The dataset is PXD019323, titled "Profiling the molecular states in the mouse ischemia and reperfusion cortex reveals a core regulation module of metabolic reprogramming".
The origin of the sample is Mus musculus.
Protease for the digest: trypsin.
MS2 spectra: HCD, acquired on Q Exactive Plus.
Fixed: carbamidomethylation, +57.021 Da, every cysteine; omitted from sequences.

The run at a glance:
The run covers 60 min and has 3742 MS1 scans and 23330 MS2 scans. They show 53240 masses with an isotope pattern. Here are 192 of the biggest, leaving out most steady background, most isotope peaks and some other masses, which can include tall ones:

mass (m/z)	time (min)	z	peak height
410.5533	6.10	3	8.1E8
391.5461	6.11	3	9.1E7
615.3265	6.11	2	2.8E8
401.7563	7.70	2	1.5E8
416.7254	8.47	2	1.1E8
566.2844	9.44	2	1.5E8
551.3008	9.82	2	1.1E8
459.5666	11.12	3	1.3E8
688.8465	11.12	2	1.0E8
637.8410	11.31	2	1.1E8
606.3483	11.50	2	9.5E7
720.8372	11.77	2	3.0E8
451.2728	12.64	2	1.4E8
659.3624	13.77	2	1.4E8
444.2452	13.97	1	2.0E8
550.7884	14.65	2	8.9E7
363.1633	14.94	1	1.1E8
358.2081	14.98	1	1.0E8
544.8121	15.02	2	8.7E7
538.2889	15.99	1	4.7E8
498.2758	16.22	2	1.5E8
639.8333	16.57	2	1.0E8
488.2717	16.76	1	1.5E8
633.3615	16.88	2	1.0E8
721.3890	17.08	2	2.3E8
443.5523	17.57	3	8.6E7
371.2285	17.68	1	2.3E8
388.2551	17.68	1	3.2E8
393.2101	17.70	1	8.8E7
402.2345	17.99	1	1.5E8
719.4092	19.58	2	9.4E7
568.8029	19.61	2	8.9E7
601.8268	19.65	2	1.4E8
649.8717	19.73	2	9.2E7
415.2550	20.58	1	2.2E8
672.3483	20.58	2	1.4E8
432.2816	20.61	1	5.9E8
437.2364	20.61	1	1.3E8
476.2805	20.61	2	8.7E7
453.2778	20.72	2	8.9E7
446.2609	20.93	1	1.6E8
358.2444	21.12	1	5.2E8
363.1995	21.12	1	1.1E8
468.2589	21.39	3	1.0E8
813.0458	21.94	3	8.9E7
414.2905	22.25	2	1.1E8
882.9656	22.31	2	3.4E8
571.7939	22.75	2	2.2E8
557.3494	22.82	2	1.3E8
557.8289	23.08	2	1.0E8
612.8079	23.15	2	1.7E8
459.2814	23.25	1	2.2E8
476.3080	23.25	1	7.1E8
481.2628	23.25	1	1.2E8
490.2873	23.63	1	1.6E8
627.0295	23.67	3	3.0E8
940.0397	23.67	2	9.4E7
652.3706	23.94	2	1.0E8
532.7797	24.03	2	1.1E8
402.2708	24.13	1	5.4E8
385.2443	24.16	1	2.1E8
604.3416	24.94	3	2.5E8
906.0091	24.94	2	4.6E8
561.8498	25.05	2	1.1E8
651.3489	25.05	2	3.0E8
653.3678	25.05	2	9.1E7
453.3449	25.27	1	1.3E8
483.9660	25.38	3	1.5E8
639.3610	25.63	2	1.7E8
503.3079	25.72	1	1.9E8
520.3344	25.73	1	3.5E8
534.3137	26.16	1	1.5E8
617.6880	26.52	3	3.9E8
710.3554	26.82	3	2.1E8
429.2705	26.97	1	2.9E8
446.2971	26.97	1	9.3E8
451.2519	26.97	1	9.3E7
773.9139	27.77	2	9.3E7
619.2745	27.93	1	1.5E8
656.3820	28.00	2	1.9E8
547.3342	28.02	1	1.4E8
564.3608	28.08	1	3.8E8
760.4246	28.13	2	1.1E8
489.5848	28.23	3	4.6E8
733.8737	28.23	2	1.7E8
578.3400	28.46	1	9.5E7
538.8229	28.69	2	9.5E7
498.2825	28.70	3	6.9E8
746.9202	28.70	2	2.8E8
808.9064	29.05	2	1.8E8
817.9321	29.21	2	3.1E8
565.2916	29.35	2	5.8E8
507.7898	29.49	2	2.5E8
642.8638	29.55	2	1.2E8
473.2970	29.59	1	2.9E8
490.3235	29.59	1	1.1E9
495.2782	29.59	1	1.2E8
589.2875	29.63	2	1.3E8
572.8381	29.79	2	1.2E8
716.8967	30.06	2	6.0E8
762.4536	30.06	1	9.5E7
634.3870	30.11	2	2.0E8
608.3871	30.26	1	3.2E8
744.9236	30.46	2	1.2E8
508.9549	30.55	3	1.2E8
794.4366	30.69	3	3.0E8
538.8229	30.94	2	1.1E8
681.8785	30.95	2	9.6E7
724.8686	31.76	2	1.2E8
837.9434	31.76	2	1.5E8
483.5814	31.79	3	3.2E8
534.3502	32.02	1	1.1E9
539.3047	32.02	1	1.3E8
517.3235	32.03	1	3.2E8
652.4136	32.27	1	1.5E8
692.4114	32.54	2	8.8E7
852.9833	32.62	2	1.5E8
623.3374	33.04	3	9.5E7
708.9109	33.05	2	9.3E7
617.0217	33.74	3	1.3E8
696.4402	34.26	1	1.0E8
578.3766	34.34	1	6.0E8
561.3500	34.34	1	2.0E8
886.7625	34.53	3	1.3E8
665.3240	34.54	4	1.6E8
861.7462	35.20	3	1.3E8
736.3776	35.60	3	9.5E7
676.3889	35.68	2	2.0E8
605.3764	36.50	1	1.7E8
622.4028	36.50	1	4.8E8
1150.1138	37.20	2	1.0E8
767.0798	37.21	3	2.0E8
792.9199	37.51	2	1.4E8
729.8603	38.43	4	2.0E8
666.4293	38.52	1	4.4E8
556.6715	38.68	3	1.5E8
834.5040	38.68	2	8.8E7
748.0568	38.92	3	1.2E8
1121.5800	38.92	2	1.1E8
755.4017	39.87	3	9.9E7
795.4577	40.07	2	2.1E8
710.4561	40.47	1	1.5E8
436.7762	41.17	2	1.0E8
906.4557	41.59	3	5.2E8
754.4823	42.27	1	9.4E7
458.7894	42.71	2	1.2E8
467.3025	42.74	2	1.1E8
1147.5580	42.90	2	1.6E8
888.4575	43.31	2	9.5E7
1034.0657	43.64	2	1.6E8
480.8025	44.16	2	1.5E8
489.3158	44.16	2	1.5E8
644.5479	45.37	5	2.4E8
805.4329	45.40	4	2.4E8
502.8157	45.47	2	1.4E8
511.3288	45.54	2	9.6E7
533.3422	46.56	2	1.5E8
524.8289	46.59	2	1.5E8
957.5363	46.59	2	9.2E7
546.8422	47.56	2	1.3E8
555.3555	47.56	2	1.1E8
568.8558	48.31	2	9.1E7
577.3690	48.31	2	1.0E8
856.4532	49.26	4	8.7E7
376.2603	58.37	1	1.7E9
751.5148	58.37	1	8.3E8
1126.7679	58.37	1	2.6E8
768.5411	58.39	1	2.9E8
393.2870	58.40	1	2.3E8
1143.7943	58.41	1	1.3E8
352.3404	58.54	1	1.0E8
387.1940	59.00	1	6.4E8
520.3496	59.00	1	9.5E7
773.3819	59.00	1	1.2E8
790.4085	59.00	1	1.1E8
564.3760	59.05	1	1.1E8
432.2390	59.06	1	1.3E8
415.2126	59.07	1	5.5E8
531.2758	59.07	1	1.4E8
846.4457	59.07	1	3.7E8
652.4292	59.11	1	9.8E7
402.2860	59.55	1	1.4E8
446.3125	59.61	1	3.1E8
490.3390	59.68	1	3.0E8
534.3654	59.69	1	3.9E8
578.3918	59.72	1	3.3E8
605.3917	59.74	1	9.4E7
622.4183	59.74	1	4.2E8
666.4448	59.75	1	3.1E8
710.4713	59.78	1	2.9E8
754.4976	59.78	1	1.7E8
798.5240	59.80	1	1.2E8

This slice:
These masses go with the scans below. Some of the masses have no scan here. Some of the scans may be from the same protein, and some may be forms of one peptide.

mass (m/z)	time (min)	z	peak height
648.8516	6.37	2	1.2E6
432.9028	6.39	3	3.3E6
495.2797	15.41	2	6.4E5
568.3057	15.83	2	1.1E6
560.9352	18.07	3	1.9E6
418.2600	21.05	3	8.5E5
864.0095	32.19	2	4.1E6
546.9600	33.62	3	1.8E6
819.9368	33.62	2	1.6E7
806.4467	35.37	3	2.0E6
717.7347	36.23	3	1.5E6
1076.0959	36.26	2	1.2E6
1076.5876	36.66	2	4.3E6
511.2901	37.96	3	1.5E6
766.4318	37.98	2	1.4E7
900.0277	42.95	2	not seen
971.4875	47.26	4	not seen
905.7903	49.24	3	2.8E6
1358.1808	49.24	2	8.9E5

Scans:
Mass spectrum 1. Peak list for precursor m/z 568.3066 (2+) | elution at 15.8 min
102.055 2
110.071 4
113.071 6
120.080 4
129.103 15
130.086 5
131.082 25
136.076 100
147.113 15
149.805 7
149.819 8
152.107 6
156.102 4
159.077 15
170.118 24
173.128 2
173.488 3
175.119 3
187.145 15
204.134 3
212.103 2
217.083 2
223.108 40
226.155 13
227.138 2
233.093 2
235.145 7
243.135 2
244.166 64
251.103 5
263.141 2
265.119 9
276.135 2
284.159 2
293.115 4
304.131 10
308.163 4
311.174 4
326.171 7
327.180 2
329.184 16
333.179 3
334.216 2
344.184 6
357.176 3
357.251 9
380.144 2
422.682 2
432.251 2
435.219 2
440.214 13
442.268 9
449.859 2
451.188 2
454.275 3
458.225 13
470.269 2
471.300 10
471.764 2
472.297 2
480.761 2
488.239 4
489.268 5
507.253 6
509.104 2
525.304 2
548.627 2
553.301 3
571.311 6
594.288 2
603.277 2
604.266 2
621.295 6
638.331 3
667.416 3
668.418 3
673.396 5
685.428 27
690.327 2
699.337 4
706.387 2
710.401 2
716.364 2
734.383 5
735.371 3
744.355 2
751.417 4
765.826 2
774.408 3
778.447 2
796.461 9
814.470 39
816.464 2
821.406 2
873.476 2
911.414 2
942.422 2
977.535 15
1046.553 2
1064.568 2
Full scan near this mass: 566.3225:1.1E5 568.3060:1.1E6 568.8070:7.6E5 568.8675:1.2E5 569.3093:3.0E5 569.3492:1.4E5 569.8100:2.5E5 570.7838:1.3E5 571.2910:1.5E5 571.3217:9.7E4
Best match: ASYEK[hydroxyisobutyryl]NLPK
Estimated probability: 90%
Protein: Arf-GAP with coiled-coil, ANK repeat and PH domain-containing protein 2 (Acap2, Q6ZQK5)
Labelled peaks: 102.055 immonium E; 129.103 y1-H2O; 130.086 y1-NH3; 131.082 a2; 136.076 immonium Y; 147.113 y1; 159.077 b2; 223.108 internal-SY-CO; 226.155 y2-H2O; 227.138 y2-NH3; 233.093 internal-SY-H2O; 244.166 y2; 251.103 internal-SY; 265.119 internal-YE-CO; 293.115 internal-YE; 304.131 b3-H2O; 326.171 internal-EK[hydroxyisobutyryl]-H2O; 329.184 internal-K[hydroxyisobutyryl]N; 344.184 internal-EK[hydroxyisobutyryl]; 357.251 y3; 380.144 internal-SYE; 440.214 internal-EK[hydroxyisobutyryl]N-H2O; 442.268 internal-K[hydroxyisobutyryl]NL; 451.188 b4; 458.225 internal-EK[hydroxyisobutyryl]N; 471.300 y4; 480.761 y7-NH3++; 489.268 y7++; 571.311 internal-EK[hydroxyisobutyryl]NL; 685.428 y5; 796.461 y6-H2O; 814.470 y6; 977.535 y7; 1046.553 y8-H2O; 1064.568 y8

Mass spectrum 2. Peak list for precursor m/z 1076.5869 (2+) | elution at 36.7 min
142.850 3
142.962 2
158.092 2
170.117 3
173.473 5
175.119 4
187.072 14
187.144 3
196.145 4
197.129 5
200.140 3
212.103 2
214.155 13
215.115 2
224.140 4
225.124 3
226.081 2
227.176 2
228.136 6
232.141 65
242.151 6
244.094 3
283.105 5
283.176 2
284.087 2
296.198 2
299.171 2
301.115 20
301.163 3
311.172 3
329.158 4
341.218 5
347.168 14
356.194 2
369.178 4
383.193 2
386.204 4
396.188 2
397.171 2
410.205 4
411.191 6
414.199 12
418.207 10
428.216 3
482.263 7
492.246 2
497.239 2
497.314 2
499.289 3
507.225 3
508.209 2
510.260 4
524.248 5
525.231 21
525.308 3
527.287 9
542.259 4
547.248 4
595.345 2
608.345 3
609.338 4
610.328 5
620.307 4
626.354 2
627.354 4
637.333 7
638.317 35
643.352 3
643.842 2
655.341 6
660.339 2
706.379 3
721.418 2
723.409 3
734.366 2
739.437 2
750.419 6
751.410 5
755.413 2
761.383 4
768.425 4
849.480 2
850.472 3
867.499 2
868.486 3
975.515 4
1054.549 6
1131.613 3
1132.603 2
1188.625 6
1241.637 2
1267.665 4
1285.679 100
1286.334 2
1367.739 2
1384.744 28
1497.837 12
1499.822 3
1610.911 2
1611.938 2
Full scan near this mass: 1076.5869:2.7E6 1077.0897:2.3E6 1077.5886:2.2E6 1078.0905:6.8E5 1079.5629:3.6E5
Best match: QIGENLIVPGGVK[hydroxyisobutyryl]TIEAN[Deamidated]GR
Estimated probability: 40%
Protein: Dihydropyrimidinase-related protein 1 (Crmp1, P97427), if the peptide is right
Labelled peaks: 158.092 y1-NH3; 175.119 y1; 187.072 internal-GE; 197.129 internal-VP; 200.140 internal-NL-CO; 212.103 internal-PGG; 214.155 a2; 215.115 y2-NH3; 224.140 b2-H2O; 225.124 b2-NH3; 226.081 internal-EN-H2O; 227.176 internal-LI; 228.136 internal-NL; 232.141 y2; 242.151 b2; 244.094 internal-EN; 283.105 internal-GEN-H2O; 299.171 b3; 301.115 internal-GEN; 311.172 internal-VPGG; 329.158 y3-H2O; 341.218 internal-NLI; 347.168 y3; 410.205 b4-H2O; 411.191 b4-NH3; 414.199 internal-IGEN; 418.207 y4; 428.216 b4; 524.248 b5-H2O; 525.231 b5-NH3; 525.308 internal-PGGVK[hydroxyisobutyryl]; 542.259 b5; 547.248 y5; 626.354 internal-PGGVK[hydroxyisobutyryl]T; 637.333 b6-H2O; 638.317 b6-NH3; 643.352 y12++; 655.341 b6; 660.339 y6; 750.419 b7-H2O; 751.410 b7-NH3; 761.383 y7; 768.425 b7; 849.480 b8-H2O; 850.472 b8-NH3; 867.499 b8; 975.515 y8; 1131.613 y10; 1188.625 y11; 1267.665 y12-H2O; 1285.679 y12; 1367.739 y13-NH3; 1384.744 y13; 1497.837 y14; 1610.911 y15

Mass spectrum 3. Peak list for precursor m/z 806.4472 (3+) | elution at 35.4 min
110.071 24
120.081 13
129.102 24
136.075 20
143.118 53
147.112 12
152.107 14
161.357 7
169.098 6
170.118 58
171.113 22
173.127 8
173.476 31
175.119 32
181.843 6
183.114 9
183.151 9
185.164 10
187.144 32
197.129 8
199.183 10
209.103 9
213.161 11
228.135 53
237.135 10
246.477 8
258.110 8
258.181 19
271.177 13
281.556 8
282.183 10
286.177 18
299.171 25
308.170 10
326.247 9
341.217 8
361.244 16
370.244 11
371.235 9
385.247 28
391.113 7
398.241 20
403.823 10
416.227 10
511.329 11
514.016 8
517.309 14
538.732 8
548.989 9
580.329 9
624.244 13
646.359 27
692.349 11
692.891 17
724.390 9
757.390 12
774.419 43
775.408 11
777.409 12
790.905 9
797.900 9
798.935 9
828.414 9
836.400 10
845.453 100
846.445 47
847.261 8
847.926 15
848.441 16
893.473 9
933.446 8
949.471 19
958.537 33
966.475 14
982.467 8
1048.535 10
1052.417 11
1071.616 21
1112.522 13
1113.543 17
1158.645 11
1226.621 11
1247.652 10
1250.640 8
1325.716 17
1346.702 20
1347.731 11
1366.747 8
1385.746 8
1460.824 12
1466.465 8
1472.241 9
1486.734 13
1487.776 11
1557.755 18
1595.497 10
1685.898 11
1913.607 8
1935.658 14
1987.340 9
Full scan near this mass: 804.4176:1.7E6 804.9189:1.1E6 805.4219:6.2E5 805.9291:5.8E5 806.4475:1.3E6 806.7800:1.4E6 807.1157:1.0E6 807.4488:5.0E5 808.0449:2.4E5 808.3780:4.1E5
Best match: GLGAVILVHAENGDLIAQEQK[hydroxyisobutyryl]R
Estimated probability: 90%
Protein: Dihydropyrimidinase-related protein 1 (Crmp1, P97427)
Labelled peaks: 110.071 immonium H; 143.118 a2; 171.113 b2; 175.119 y1; 228.135 b3; 271.177 a4; 299.171 b4; 308.170 internal-VHA; 341.217 internal-LGAV; 370.244 a5; 398.241 b5; 511.329 b6; 517.309 y3; 646.359 y4; 757.390 y5-NH3; 774.419 y5; 828.414 y6-NH3; 845.453 y6; 847.926 y14++; 958.537 y7; 1071.616 y8; 1346.702 b14; 1486.734 y12

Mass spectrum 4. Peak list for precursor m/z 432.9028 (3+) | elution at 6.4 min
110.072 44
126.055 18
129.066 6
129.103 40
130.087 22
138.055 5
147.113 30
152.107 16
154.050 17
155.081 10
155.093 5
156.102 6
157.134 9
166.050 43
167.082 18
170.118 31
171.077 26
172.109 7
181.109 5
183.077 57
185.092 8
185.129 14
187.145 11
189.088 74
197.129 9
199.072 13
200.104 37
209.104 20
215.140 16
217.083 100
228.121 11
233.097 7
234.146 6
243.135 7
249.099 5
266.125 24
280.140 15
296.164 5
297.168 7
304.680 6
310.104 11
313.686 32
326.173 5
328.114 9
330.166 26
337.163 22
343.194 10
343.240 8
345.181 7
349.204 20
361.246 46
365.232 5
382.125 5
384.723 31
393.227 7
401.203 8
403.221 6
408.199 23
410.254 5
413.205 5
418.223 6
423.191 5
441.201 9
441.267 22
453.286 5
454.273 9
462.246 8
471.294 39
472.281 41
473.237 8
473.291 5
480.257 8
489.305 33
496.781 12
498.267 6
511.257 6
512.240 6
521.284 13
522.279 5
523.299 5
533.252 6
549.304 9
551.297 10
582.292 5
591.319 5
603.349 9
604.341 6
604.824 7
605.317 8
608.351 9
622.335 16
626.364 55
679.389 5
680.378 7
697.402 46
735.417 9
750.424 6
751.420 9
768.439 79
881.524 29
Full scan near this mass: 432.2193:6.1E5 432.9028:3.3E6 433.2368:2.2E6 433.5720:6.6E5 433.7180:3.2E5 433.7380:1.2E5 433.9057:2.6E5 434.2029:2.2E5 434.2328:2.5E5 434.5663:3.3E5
Best match: AQSELAAHQK[hydroxyisobutyryl]K
Estimated probability: 90%
Protein: Proteasome subunit alpha type-1 (Psma1, Q9R1P4)
Labelled peaks: 110.072 immonium H; 129.103 y1-H2O; 130.087 y1-NH3; 147.113 y1; 157.134 internal-LA-CO; 172.109 a2; 181.109 internal-AH-CO; 183.077 b2-NH3; 185.129 internal-LA; 189.088 internal-SE-CO; 199.072 internal-SE-H2O; 200.104 b2; 209.104 internal-AH; 215.140 internal-EL-CO; 217.083 internal-SE; 243.135 internal-EL; 266.125 internal-HQ; 280.140 internal-AAH; 313.686 y4++; 330.166 internal-SEL; 337.163 internal-AHQ; 349.204 y5++; 361.246 y2; 384.723 y6++; 393.227 internal-LAAH; 401.203 internal-SELA; 408.199 internal-AAHQ; 441.267 y7++; 471.294 y3-H2O; 472.281 y3-NH3; 480.257 internal-HQK[hydroxyisobutyryl]; 489.305 y3; 496.781 y8-H2O++; 511.257 b5-H2O; 512.240 b5-NH3; 549.304 y9++; 551.297 internal-AHQK[hydroxyisobutyryl]; 582.292 b6-H2O; 604.824 y10-NH3++; 608.351 y4-H2O; 626.364 y4; 680.378 y5-NH3; 697.402 y5; 768.439 y6; 881.524 y7

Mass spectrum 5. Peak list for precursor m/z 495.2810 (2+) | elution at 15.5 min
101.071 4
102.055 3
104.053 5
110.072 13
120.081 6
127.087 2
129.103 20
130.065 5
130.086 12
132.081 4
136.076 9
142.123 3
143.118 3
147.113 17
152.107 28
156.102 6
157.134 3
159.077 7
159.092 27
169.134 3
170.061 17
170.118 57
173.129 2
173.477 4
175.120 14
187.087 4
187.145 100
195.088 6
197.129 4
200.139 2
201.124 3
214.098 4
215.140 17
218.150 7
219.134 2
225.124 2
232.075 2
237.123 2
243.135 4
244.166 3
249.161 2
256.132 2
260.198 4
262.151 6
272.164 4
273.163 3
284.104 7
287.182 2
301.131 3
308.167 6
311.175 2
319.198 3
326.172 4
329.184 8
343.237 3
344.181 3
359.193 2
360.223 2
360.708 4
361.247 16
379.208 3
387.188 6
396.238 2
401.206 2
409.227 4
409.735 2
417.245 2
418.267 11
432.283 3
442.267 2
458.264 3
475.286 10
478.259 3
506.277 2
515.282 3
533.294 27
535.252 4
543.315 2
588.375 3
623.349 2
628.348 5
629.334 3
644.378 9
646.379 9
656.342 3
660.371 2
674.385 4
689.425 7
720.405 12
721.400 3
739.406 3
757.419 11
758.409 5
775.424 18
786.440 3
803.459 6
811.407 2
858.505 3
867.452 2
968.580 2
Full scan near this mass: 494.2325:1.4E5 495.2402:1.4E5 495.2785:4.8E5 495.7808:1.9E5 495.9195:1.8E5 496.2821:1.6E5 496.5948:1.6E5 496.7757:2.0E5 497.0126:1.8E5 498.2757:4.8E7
Best match: TIELDGK[hydroxyisobutyryl]K
Estimated probability: 90%
Protein: Ras-related protein Rab-8B (Rab8b, P61028)
Labelled peaks: 102.055 immonium E; 129.103 y1-H2O; 130.086 y1-NH3; 147.113 y1; 187.145 a2; 197.129 b2-H2O; 215.140 b2; 326.172 b3-H2O; 343.237 y2-H2O; 344.181 b3; 361.247 y2; 379.208 y6-H2O++; 387.188 internal-DGK[hydroxyisobutyryl]; 418.267 y3; 515.282 y4-H2O; 533.294 y4; 646.379 y5; 775.424 y6

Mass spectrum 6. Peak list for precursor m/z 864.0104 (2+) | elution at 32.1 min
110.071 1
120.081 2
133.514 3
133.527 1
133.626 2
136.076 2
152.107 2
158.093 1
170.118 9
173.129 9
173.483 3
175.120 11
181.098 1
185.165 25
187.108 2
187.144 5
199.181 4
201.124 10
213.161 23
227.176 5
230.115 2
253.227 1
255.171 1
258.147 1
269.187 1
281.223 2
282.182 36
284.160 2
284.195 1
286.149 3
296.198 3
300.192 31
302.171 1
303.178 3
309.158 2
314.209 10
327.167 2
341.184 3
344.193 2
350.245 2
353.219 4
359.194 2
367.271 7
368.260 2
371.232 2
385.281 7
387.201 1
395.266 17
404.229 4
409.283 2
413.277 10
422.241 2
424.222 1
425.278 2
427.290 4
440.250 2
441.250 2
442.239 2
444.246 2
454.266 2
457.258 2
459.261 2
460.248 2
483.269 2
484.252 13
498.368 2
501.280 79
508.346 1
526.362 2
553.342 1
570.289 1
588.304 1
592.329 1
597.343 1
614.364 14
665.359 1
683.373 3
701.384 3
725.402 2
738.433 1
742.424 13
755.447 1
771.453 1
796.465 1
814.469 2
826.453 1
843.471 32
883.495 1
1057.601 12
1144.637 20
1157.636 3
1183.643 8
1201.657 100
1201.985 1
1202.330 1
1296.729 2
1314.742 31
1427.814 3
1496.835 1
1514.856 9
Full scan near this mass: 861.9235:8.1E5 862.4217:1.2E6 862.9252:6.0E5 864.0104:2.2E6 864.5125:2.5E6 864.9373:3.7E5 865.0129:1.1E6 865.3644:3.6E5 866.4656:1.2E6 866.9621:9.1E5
Best match: LVSLIGSK[hydroxyisobutyryl]TQIPTQR
Estimated probability: 90%
Protein: Proteasome subunit alpha type-1 (Psma1, Q9R1P4)
Labelled peaks: 158.093 y1-NH3; 173.129 internal-SL-CO; 175.120 y1; 185.165 a2; 187.108 internal-VS; 199.181 internal-LI-CO; 201.124 internal-SL; 213.161 b2; 227.176 internal-LI; 230.115 internal-TQ; 258.147 internal-IGS; 282.182 b3-H2O; 284.160 internal-SK[hydroxyisobutyryl]-H2O; 284.195 internal-LIG; 286.149 y2-NH3; 296.198 internal-SLI-H2O; 300.192 b3; 302.171 internal-SK[hydroxyisobutyryl]; 303.178 y2; 309.158 internal-PTQ-H2O; 314.209 internal-SLI; 327.167 internal-PTQ; 341.184 internal-GSK[hydroxyisobutyryl]-H2O; 359.194 internal-GSK[hydroxyisobutyryl]; 371.232 internal-SLIG; 385.281 a4; 387.201 y3-NH3; 395.266 b4-H2O; 404.229 y3; 413.277 b4; 422.241 y7++; 440.250 internal-TQIP; 444.246 internal-K[hydroxyisobutyryl]TQ; 483.269 y4-H2O; 484.252 y4-NH3; 498.368 a5; 501.280 y4; 508.346 b5-H2O; 526.362 b5; 592.329 y10-H2O++; 597.343 y5-NH3; 614.364 y5; 725.402 y6-NH3; 742.424 y6; 843.471 y7; 1057.601 y8; 1144.637 y9; 1183.643 y10-H2O; 1201.657 y10; 1296.729 y11-H2O; 1314.742 y11; 1427.814 y12; 1496.835 y13-H2O; 1514.856 y13

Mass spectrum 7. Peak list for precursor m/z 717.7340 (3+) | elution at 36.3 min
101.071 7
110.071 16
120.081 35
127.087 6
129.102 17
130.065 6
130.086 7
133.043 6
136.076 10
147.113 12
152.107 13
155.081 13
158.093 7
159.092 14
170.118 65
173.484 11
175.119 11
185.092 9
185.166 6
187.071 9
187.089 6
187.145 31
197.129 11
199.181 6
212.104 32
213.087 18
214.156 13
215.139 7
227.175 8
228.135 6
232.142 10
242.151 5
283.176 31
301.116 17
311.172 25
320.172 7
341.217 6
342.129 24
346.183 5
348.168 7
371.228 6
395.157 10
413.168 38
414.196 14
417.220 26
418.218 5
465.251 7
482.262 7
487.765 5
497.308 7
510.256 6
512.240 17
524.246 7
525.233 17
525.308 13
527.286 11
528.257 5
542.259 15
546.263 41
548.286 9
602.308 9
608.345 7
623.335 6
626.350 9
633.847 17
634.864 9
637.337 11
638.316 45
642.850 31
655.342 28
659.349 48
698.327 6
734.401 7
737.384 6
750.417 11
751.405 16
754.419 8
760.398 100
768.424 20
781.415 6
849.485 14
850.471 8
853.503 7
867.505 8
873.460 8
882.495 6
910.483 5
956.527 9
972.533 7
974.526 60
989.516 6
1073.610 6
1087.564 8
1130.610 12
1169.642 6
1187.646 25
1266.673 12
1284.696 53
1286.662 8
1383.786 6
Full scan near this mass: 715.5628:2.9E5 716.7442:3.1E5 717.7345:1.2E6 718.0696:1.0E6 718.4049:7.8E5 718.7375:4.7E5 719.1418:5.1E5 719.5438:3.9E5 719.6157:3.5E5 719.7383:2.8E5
Best match: QIGENLIVPGGVK[hydroxyisobutyryl]TIEANGR
Estimated probability: 90%
Protein: Dihydropyrimidinase-related protein 1 (Crmp1, P97427)
Labelled peaks: 101.071 a1; 127.087 internal-PG-CO; 155.081 internal-PG; 158.093 y1-NH3; 175.119 y1; 187.071 internal-GE; 187.145 internal-TI-CO; 197.129 internal-VP; 199.181 internal-LI-CO; 212.104 internal-PGG; 214.156 a2; 215.139 internal-TI; 227.175 internal-LI; 228.135 internal-NL; 232.142 y2; 242.151 b2; 301.116 internal-GEN; 311.172 internal-VPGG; 341.217 internal-NLI; 346.183 y3; 371.228 internal-GVK[hydroxyisobutyryl]; 414.196 internal-IGEN; 417.220 y4; 487.765 y8++; 524.246 b5-H2O; 525.233 b5-NH3; 525.308 internal-PGGVK[hydroxyisobutyryl]; 528.257 y5-H2O; 542.259 b5; 546.263 y5; 626.350 internal-PGGVK[hydroxyisobutyryl]T; 633.847 y12-H2O++; 637.337 b6-H2O; 638.316 b6-NH3; 642.850 y12++; 655.342 b6; 659.349 y6; 750.417 b7-H2O; 751.405 b7-NH3; 760.398 y7; 768.424 b7; 849.485 b8-H2O; 850.471 b8-NH3; 867.505 b8; 956.527 y8-H2O; 974.526 y8; 1073.610 y9; 1130.610 y10; 1169.642 y11-H2O; 1187.646 y11; 1266.673 y12-H2O; 1284.696 y12

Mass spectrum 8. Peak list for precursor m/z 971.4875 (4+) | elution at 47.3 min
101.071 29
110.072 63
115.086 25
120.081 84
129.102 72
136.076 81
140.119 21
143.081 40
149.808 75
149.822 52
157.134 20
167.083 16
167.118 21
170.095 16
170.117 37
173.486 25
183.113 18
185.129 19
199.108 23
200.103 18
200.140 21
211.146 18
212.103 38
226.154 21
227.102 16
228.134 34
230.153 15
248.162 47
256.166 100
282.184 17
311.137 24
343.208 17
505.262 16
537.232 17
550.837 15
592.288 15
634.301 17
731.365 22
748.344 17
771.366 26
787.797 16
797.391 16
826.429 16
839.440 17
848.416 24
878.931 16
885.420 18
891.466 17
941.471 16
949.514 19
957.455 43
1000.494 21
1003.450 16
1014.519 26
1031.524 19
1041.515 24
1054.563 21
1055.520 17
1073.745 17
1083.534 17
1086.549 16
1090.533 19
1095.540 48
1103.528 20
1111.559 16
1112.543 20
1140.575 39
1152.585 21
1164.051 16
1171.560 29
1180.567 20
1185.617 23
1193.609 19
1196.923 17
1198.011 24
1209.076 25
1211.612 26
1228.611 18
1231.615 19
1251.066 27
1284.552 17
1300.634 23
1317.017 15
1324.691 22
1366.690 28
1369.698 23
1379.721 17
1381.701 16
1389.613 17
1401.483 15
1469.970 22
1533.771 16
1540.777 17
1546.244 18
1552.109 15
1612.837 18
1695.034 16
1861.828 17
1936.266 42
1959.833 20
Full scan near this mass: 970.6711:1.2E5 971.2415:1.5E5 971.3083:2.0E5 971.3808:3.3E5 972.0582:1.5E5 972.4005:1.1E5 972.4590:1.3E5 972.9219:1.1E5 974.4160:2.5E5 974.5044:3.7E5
Best match: AALAGGTTM[Oxidation]IIDHVVPEPGSSLLTSFEK[hydroxyisobutyryl]WHEAADTK with an M+1 precursor
Estimated probability: 40%
Protein: Dihydropyrimidinase-related protein 1 (Crmp1, P97427), if the peptide is right
Labelled peaks: 110.072 immonium H; 115.086 a2; 120.081 immonium F; 129.102 y1-H2O; 143.081 b2; 230.153 y2-H2O; 248.162 y2; 256.166 b3; 505.262 y5; 634.301 y6; 771.366 y7; 957.455 y8; 1031.524 y27+++; 1083.534 b30+++; 1086.549 y19-H2O++; 1095.540 y19++; 1171.560 y9; 1300.634 y10

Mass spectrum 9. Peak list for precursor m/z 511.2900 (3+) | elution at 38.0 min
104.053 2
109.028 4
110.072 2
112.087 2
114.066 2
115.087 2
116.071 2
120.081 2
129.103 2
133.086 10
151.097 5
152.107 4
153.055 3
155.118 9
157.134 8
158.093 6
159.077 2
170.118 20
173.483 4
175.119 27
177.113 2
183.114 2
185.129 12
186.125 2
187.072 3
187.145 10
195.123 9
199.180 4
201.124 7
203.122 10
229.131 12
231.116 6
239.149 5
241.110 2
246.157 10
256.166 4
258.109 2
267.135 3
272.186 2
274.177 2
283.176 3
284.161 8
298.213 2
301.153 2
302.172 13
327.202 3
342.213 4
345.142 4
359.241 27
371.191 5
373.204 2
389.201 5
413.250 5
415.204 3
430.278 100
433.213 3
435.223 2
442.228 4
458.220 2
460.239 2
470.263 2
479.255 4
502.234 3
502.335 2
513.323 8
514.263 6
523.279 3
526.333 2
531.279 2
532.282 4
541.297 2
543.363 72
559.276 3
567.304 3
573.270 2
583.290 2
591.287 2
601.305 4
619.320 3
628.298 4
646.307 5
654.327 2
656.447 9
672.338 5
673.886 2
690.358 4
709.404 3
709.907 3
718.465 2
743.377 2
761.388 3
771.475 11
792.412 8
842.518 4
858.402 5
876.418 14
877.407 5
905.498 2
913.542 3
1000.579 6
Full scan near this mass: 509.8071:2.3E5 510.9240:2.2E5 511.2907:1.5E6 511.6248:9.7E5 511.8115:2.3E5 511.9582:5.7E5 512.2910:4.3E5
Best match: VMSK[hydroxyisobutyryl]SAADIIALAR
Estimated probability: 90%
Protein: Dihydropyrimidinase-related protein 1 (Crmp1, P97427)
Labelled peaks: 104.053 immonium M; 112.087 immonium R-NH3; 157.134 internal-IA-CO; 158.093 y1-NH3; 159.077 internal-SA; 175.119 y1; 185.129 internal-IA; 187.072 internal-AD; 203.122 a2; 229.131 y2-NH3; 231.116 b2; 246.157 y2; 256.166 internal-ALA; 258.109 internal-AAD; 272.186 y5++; 274.177 internal-SK[hydroxyisobutyryl]-CO; 284.161 internal-SK[hydroxyisobutyryl]-H2O; 298.213 internal-IIA; 301.153 b5-H2O++; 302.172 internal-SK[hydroxyisobutyryl]; 342.213 y3-NH3; 345.142 internal-SAAD; 359.241 y3; 371.191 internal-AADI; 413.250 y4-NH3; 415.204 internal-MSK[hydroxyisobutyryl]-H2O; 430.278 y4; 433.213 internal-MSK[hydroxyisobutyryl]; 460.239 internal-SK[hydroxyisobutyryl]SA; 526.333 y5-NH3; 532.282 b4; 543.363 y5; 601.305 b5-H2O; 619.320 b5; 656.447 y6; 672.338 b6-H2O; 690.358 b6; 743.377 b7-H2O; 761.388 b7; 771.475 y7; 842.518 y8; 858.402 b8-H2O; 876.418 b8; 913.542 y9; 1000.579 y10

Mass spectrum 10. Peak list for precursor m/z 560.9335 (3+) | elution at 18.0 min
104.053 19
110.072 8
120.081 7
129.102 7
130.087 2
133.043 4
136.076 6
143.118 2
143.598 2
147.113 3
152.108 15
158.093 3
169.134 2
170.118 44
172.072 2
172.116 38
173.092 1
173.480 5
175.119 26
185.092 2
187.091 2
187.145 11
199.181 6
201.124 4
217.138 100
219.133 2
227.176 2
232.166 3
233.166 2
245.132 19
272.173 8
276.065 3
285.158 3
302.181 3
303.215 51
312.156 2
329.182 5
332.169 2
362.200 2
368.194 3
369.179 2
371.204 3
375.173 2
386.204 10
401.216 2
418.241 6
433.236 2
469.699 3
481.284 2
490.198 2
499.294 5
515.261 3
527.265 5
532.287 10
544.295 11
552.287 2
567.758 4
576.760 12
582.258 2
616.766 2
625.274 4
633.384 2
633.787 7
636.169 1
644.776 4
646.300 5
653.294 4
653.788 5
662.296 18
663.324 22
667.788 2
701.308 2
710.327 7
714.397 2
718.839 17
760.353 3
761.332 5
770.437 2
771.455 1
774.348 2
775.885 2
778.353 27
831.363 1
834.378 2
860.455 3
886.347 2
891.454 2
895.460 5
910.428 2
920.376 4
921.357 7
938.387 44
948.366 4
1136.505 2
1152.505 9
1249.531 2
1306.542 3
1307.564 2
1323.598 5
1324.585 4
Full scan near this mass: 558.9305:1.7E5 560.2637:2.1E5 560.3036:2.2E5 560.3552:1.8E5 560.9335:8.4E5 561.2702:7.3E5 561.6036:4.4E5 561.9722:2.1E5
Best match: MILGNK[hydroxyisobutyryl]CDMNDKR
Estimated probability: 90%
Protein: Ras-related protein Rab-8B (Rab8b, P61028)
Labelled peaks: 104.053 immonium M; 133.043 immonium C(cam); 143.598 y2-NH3++; 152.108 y2++; 158.093 y1-NH3; 172.072 internal-GN; 175.119 y1; 199.181 internal-IL-CO; 217.138 a2; 227.176 internal-IL; 245.132 b2; 276.065 internal-CD; 285.158 internal-LGN; 303.215 y2; 329.182 internal-NK[hydroxyisobutyryl]; 332.169 y5++; 375.173 internal-K[hydroxyisobutyryl]C; 386.204 internal-GNK[hydroxyisobutyryl]; 401.216 y3-NH3; 418.241 y3; 469.699 y7++; 490.198 internal-K[hydroxyisobutyryl]CD; 515.261 y4-NH3; 532.287 y4; 567.758 y8-H2O++; 576.760 y8++; 625.274 y9-NH3++; 633.787 y9++; 646.300 y5-NH3; 653.294 y10-H2O++; 653.788 y10-NH3++; 662.296 y10++; 663.324 y5; 710.327 y11-NH3++; 718.839 y11++; 760.353 y6-H2O; 761.332 y6-NH3; 778.353 y6; 920.376 y7-H2O; 921.357 y7-NH3; 938.387 y7; 1152.505 y8; 1249.531 y9-NH3; 1306.542 y10-NH3; 1323.598 y10

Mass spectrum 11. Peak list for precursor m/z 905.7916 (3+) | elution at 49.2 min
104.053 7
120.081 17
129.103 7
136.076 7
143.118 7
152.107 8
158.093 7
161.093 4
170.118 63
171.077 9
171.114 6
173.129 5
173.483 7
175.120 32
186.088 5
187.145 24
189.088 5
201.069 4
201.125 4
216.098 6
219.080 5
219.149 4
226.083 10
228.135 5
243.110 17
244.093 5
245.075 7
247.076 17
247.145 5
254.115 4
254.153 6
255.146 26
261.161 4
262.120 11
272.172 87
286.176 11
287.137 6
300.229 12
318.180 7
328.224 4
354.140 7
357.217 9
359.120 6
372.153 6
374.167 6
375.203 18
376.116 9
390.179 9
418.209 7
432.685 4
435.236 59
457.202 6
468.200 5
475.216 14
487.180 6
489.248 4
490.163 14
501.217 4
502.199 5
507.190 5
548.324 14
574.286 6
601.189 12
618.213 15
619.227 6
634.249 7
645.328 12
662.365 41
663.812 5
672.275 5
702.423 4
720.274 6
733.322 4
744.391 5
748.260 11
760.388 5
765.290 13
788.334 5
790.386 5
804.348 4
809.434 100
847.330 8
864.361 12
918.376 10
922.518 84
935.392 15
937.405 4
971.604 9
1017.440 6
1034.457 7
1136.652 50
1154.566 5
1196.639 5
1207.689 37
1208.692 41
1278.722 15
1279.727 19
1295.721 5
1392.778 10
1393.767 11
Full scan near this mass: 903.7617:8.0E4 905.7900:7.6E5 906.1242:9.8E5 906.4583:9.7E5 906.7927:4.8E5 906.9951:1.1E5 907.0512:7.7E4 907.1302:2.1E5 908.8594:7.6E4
Best match: MDENQFVAVTSTNAAK[hydroxyisobutyryl]IFNLYPR
Estimated probability: 90%
Protein: Dihydropyrimidinase-related protein 1 (Crmp1, P97427) (or a close relative)
Labelled peaks: 104.053 immonium M; 120.081 immonium F; 136.076 immonium Y; 143.118 internal-VA-CO; 158.093 y1-NH3; 161.093 internal-TS-CO; 171.077 internal-TS-H2O; 171.114 internal-VA; 173.129 internal-VT-CO; 175.120 y1; 186.088 internal-NA; 189.088 internal-TS; 201.125 internal-VT; 216.098 internal-TN; 219.080 a2; 219.149 internal-FV-CO; 226.083 internal-EN-H2O; 228.135 internal-NL; 243.110 internal-NQ; 244.093 internal-EN; 247.076 b2; 247.145 internal-FV; 255.146 y2-NH3; 261.161 internal-IF; 262.120 internal-FN; 272.172 y2; 286.176 internal-AK[hydroxyisobutyryl]; 287.137 internal-TNA; 300.229 internal-K[hydroxyisobutyryl]I-CO; 318.180 internal-FVA; 328.224 internal-K[hydroxyisobutyryl]I; 354.140 internal-ENQ-H2O; 357.217 internal-AAK[hydroxyisobutyryl]; 359.120 internal-DEN; 372.153 internal-ENQ; 374.167 internal-STNA; 375.203 internal-QFV; 376.116 b3; 390.179 internal-NQF; 418.209 y3-NH3; 435.236 y3; 487.180 internal-DENQ; 489.248 internal-NQFV; 490.163 b4; 548.324 y4; 601.189 b5-NH3; 662.365 y5; 748.260 b6-NH3; 765.290 b6; 809.434 y6; 847.330 b7-NH3; 864.361 b7; 918.376 b8-NH3; 922.518 y7; 935.392 b8; 1017.440 b9-NH3; 1034.457 b9; 1136.652 y8; 1207.689 y9; 1208.692 y9 isotope; 1278.722 y10; 1279.727 y10 isotope; 1392.778 y11

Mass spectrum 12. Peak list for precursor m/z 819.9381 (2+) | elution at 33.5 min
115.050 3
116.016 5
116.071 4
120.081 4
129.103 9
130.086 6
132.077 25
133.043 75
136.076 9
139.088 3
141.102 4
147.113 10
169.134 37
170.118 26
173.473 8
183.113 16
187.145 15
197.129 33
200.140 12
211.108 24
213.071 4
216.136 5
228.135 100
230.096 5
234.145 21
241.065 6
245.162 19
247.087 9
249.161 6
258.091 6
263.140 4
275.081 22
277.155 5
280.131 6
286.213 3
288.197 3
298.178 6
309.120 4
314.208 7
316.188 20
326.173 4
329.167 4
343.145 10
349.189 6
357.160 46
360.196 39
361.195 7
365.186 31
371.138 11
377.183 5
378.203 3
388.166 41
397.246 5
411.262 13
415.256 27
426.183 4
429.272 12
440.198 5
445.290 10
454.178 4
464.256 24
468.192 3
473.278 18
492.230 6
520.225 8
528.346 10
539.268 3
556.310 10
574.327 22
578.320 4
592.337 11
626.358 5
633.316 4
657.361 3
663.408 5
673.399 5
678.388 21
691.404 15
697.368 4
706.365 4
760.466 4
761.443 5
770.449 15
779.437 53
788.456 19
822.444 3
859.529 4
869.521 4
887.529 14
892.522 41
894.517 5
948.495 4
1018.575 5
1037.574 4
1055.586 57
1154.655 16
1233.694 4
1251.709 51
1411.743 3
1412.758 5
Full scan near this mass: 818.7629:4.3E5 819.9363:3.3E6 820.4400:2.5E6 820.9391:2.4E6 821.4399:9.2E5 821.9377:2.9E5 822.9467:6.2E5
Best match: INCPVYITK[hydroxyisobutyryl]VMSK
Estimated probability: 90%
Protein: Dihydropyrimidinase-related protein 1 (Crmp1, P97427)
Labelled peaks: 129.103 y1-H2O; 130.086 y1-NH3; 133.043 immonium C(cam); 136.076 immonium Y; 147.113 y1; 169.134 internal-PV-CO; 197.129 internal-PV; 200.140 a2; 211.108 b2-NH3; 216.136 y2-H2O; 228.135 b2; 230.096 internal-CP-CO; 234.145 y2; 247.087 internal-NC-CO; 249.161 internal-YI-CO; 258.091 internal-CP; 263.140 internal-VY; 275.081 internal-NC; 277.155 internal-YI; 286.213 internal-K[hydroxyisobutyryl]V-CO; 298.178 internal-TK[hydroxyisobutyryl]-H2O; 314.208 internal-K[hydroxyisobutyryl]V; 316.188 internal-TK[hydroxyisobutyryl]; 357.160 internal-CPV; 360.196 internal-PVY; 365.186 y3; 371.138 b3-NH3; 378.203 internal-YIT; 388.166 b3; 397.246 internal-TK[hydroxyisobutyryl]V-H2O; 411.262 internal-ITK[hydroxyisobutyryl]-H2O; 415.256 internal-TK[hydroxyisobutyryl]V; 429.272 internal-ITK[hydroxyisobutyryl]; 464.256 y4; 468.192 b4-NH3; 473.278 internal-PVYI; 520.225 internal-CPVY; 528.346 internal-ITK[hydroxyisobutyryl]V; 574.327 internal-PVYIT; 592.337 internal-YITK[hydroxyisobutyryl]; 626.358 y10++; 678.388 y5; 697.368 y11-H2O++; 779.437 y6; 788.456 internal-PVYITK[hydroxyisobutyryl]; 892.522 y7; 1037.574 y8-H2O; 1055.586 y8; 1154.655 y9; 1233.694 y10-H2O; 1251.709 y10; 1411.743 y11; 1412.758 y11 isotope

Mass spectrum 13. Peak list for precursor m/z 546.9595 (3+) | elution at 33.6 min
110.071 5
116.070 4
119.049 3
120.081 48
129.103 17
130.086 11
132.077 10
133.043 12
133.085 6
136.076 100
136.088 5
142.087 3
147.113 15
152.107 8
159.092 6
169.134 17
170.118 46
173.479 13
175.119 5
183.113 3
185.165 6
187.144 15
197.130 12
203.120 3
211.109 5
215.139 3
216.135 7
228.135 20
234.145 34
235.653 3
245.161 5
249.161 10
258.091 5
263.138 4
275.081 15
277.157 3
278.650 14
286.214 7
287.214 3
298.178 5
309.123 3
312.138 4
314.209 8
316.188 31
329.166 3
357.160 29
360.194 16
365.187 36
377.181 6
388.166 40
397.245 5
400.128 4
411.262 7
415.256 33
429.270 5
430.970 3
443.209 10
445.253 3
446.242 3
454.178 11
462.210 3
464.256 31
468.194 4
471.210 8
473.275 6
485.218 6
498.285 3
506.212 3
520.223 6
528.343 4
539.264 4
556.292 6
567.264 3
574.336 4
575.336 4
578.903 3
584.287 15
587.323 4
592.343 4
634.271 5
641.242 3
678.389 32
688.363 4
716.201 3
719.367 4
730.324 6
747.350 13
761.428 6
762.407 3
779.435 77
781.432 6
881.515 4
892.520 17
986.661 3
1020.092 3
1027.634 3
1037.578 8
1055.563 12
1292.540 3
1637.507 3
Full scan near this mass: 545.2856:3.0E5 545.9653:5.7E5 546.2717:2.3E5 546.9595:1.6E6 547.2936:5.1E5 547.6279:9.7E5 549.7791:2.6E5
Same neutral mass as scan 12, in a different charge state and at about the same time. Recurring here: that scan's b3, y1, y2, y3, y4, y5, y6 and y7.
Best match: INCPVYITK[hydroxyisobutyryl]VMSK
Estimated probability: 90%
Protein: Dihydropyrimidinase-related protein 1 (Crmp1, P97427)
Labelled peaks: 129.103 y1-H2O; 130.086 y1-NH3; 133.043 immonium C(cam); 136.076 immonium Y; 147.113 y1; 169.134 internal-PV-CO; 187.144 internal-IT-CO; 197.130 internal-PV; 211.109 b2-NH3; 215.139 internal-IT; 216.135 y2-H2O; 228.135 b2; 234.145 y2; 249.161 internal-YI-CO; 258.091 internal-CP; 263.138 internal-VY; 275.081 internal-NC; 277.157 internal-YI; 286.214 internal-K[hydroxyisobutyryl]V-CO; 298.178 internal-TK[hydroxyisobutyryl]-H2O; 314.209 internal-K[hydroxyisobutyryl]V; 316.188 internal-TK[hydroxyisobutyryl]; 357.160 internal-CPV; 360.194 internal-PVY; 365.187 y3; 388.166 b3; 397.245 internal-TK[hydroxyisobutyryl]V-H2O; 411.262 internal-ITK[hydroxyisobutyryl]-H2O; 415.256 internal-TK[hydroxyisobutyryl]V; 429.270 internal-ITK[hydroxyisobutyryl]; 446.242 y4-H2O; 464.256 y4; 468.194 b4-NH3; 473.275 internal-PVYI; 485.218 b4; 520.223 internal-CPVY; 528.343 internal-ITK[hydroxyisobutyryl]V; 556.292 a5; 567.264 b5-NH3; 584.287 b5; 678.389 y5; 730.324 b6-NH3; 747.350 b6; 761.428 y6-H2O; 762.407 y6-NH3; 779.435 y6; 892.520 y7; 1037.578 y8-H2O

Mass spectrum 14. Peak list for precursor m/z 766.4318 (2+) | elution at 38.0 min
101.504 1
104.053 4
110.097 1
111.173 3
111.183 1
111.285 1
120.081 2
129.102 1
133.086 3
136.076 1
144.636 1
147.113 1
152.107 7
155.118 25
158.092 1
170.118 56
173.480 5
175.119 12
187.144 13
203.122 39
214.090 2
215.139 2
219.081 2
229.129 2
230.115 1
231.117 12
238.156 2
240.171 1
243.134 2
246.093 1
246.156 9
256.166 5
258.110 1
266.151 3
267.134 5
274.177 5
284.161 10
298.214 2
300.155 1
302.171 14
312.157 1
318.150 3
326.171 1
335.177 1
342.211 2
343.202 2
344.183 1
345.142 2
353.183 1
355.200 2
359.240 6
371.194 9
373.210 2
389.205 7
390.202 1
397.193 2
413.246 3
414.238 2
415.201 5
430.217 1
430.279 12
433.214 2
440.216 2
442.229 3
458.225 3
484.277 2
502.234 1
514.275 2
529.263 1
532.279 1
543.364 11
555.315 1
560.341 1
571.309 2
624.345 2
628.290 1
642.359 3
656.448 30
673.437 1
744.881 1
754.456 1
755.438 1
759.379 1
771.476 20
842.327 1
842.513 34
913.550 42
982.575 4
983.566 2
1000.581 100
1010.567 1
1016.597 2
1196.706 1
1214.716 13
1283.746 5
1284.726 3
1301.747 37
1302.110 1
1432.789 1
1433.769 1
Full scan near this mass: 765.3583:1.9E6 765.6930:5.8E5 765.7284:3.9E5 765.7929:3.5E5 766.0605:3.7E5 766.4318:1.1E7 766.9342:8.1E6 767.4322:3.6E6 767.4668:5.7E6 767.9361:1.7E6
Same neutral mass as scan 9, at another charge and at about the same time. The peaks in common include that scan's y3, y4, y5, y6, y7, y8, y9 and y10.
Best match: VMSK[hydroxyisobutyryl]SAADIIALAR
Estimated probability: 90%
Protein: Dihydropyrimidinase-related protein 1 (Crmp1, P97427)
Labelled peaks: 104.053 immonium M; 158.092 y1-NH3; 175.119 y1; 203.122 a2; 219.081 internal-MS; 229.129 y2-NH3; 230.115 internal-SAA; 231.117 b2; 246.156 y2; 256.166 internal-ALA; 258.110 internal-AAD; 274.177 internal-SK[hydroxyisobutyryl]-CO; 284.161 internal-SK[hydroxyisobutyryl]-H2O; 298.214 internal-IIA; 300.155 internal-ADI; 302.171 internal-SK[hydroxyisobutyryl]; 318.150 b3; 342.211 y3-NH3; 345.142 internal-SAAD; 355.200 internal-K[hydroxyisobutyryl]SA-H2O; 359.240 y3; 371.194 internal-AADI; 373.210 internal-K[hydroxyisobutyryl]SA; 389.205 internal-SK[hydroxyisobutyryl]S; 415.201 internal-MSK[hydroxyisobutyryl]-H2O; 430.279 y4; 433.214 internal-MSK[hydroxyisobutyryl]; 514.275 b4-H2O; 532.279 b4; 543.364 y5; 656.448 y6; 754.456 y7-NH3; 771.476 y7; 842.513 y8; 913.550 y9; 982.575 y10-H2O; 1000.581 y10; 1196.706 y11-H2O; 1214.716 y11; 1283.746 y12-H2O; 1284.726 y12-NH3; 1301.747 y12; 1432.789 y13

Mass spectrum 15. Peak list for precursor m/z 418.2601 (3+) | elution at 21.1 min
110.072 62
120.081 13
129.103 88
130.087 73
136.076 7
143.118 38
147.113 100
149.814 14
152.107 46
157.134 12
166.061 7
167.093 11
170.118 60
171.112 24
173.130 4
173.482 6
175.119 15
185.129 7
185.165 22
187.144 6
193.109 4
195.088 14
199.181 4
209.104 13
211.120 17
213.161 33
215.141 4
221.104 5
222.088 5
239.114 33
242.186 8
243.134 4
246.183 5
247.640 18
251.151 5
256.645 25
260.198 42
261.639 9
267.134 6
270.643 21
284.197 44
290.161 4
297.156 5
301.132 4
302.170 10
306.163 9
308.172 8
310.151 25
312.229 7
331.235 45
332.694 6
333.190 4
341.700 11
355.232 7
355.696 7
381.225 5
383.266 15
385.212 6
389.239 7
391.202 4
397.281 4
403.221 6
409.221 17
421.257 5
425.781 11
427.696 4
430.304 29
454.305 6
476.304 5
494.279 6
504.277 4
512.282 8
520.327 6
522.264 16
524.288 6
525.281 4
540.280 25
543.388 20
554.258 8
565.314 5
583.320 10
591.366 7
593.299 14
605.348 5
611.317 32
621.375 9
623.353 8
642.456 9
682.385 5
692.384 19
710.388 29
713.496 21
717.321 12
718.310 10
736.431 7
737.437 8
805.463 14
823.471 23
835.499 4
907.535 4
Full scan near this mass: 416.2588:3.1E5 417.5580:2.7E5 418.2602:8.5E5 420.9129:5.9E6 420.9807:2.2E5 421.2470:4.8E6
Best match: SK[hydroxyisobutyryl]THAVLVALK
Estimated probability: 75%
Protein: Proteasome subunit alpha type-1 (Psma1, Q9R1P4), if the peptide is right
Labelled peaks: 110.072 immonium H; 129.103 y1-H2O; 130.087 y1-NH3; 143.118 internal-AV-CO; 147.113 y1; 157.134 internal-AL-CO; 171.112 internal-AV; 185.129 internal-AL; 185.165 internal-VL-CO; 193.109 b3-H2O++; 209.104 internal-HA; 211.120 internal-TH-CO; 213.161 internal-VL; 221.104 internal-TH-H2O; 239.114 internal-TH; 242.186 y2-H2O; 260.198 y2; 261.639 b4-H2O++; 270.643 b4++; 284.197 internal-AVL; 297.156 b5-H2O++; 302.170 b2; 306.163 b5++; 308.172 internal-HAV; 310.151 internal-THA; 312.229 internal-VLV; 331.235 y3; 355.696 b6++; 383.266 internal-AVLV; 385.212 b3-H2O; 397.281 internal-LVAL; 403.221 b3; 409.221 internal-THAV; 421.257 internal-HAVL; 425.781 y8++; 430.304 y4; 476.304 y9++; 512.282 a4; 522.264 b4-H2O; 524.288 internal-K[hydroxyisobutyryl]THA; 540.280 b4; 543.388 y5; 583.320 a5; 611.317 b5; 642.456 y6; 710.388 b6; 713.496 y7; 805.463 b7-H2O; 823.471 b7

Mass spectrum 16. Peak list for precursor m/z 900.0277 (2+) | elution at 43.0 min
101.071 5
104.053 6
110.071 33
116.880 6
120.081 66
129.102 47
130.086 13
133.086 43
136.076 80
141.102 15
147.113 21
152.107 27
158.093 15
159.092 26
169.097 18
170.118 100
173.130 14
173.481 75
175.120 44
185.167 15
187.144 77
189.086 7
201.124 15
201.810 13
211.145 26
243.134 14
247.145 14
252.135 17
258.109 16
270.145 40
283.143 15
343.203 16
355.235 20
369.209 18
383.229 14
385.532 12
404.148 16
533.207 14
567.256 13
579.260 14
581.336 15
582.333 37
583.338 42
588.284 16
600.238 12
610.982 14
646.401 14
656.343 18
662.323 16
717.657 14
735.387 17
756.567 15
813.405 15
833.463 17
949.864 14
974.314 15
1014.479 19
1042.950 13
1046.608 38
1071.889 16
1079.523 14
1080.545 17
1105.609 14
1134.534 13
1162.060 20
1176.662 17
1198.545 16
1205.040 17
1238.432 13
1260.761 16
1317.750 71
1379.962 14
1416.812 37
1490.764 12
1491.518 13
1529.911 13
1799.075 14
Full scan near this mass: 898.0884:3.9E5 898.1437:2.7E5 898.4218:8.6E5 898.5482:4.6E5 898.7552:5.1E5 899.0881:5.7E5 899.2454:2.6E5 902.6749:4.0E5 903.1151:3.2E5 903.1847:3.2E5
Best match: APTIVGK[hydroxyisobutyryl]SSLNPILFR
Estimated probability: 40%
Protein: Dolichyl-diphosphooligosaccharide--protein glycosyltransferase 48 kDa subunit (Ddost, O54734), if the peptide is right
Labelled peaks: 120.081 immonium F; 141.102 a2; 158.093 y1-NH3; 169.097 b2; 175.120 y1; 252.135 b3-H2O; 270.145 b3; 355.235 a4; 383.229 b4; 1046.608 y9; 1317.750 y11; 1416.812 y12; 1529.911 y13

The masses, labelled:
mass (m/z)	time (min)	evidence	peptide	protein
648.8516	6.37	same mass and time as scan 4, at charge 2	AQSELAAHQK[hydroxyisobutyryl]K	Psma1
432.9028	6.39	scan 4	AQSELAAHQK[hydroxyisobutyryl]K	Psma1
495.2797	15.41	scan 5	TIELDGK[hydroxyisobutyryl]K	Rab8b
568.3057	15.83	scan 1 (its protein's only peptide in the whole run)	ASYEK[hydroxyisobutyryl]NLPK	Acap2 (rests on one peptide)
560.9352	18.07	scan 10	MILGNK[hydroxyisobutyryl]CDMNDKR	Rab8b
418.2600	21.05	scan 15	SK[hydroxyisobutyryl]THAVLVALK (uncertain)	Psma1, if the peptide is right
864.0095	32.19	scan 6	LVSLIGSK[hydroxyisobutyryl]TQIPTQR	Psma1
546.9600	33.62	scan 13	INCPVYITK[hydroxyisobutyryl]VMSK	Crmp1
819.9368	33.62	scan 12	INCPVYITK[hydroxyisobutyryl]VMSK	Crmp1
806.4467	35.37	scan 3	GLGAVILVHAENGDLIAQEQK[hydroxyisobutyryl]R	Crmp1
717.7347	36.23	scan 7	QIGENLIVPGGVK[hydroxyisobutyryl]TIEANGR	Crmp1
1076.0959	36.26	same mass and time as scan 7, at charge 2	QIGENLIVPGGVK[hydroxyisobutyryl]TIEANGR	Crmp1
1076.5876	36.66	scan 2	QIGENLIVPGGVK[hydroxyisobutyryl]TIEAN[Deamidated]GR (only a guess)	Crmp1, if the peptide is right
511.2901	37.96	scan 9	VMSK[hydroxyisobutyryl]SAADIIALAR	Crmp1
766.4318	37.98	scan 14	VMSK[hydroxyisobutyryl]SAADIIALAR	Crmp1
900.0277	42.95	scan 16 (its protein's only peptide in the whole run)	APTIVGK[hydroxyisobutyryl]SSLNPILFR (only a guess)	Ddost, if the peptide is right (rests on one peptide)
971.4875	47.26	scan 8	AALAGGTTM[Oxidation]IIDHVVPEPGSSLLTSFEK[hydroxyisobutyryl]WHEAADTK with an M+1 precursor (only a guess)	Crmp1, if the peptide is right
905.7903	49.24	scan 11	MDENQFVAVTSTNAAK[hydroxyisobutyryl]IFNLYPR	Crmp1 (or a close relative)
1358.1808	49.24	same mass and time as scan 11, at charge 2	MDENQFVAVTSTNAAK[hydroxyisobutyryl]IFNLYPR	Crmp1 (or a close relative)

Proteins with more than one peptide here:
- Scans 3, 7, 9, 11, 12, 13 and 14: 5 peptides of Dihydropyrimidinase-related protein 1 (Crmp1, P97427). These scans cover residues 44-63, 190-211, 246-268 and 375-397 of its 572 residues. 1 of the peptides could also come from a close relative. Scans 2 and 8 may belong here too.
- Scans 4 and 6: 2 peptides of Proteasome subunit alpha type-1 (Psma1, Q9R1P4). These scans cover residues 52-62 and 108-122 of its 263 residues. Scan 15 may belong here too.
- Scans 5 and 10: 2 peptides of Ras-related protein Rab-8B (Rab8b, P61028). These scans cover residues 49-56 and 117-129 of its 207 residues.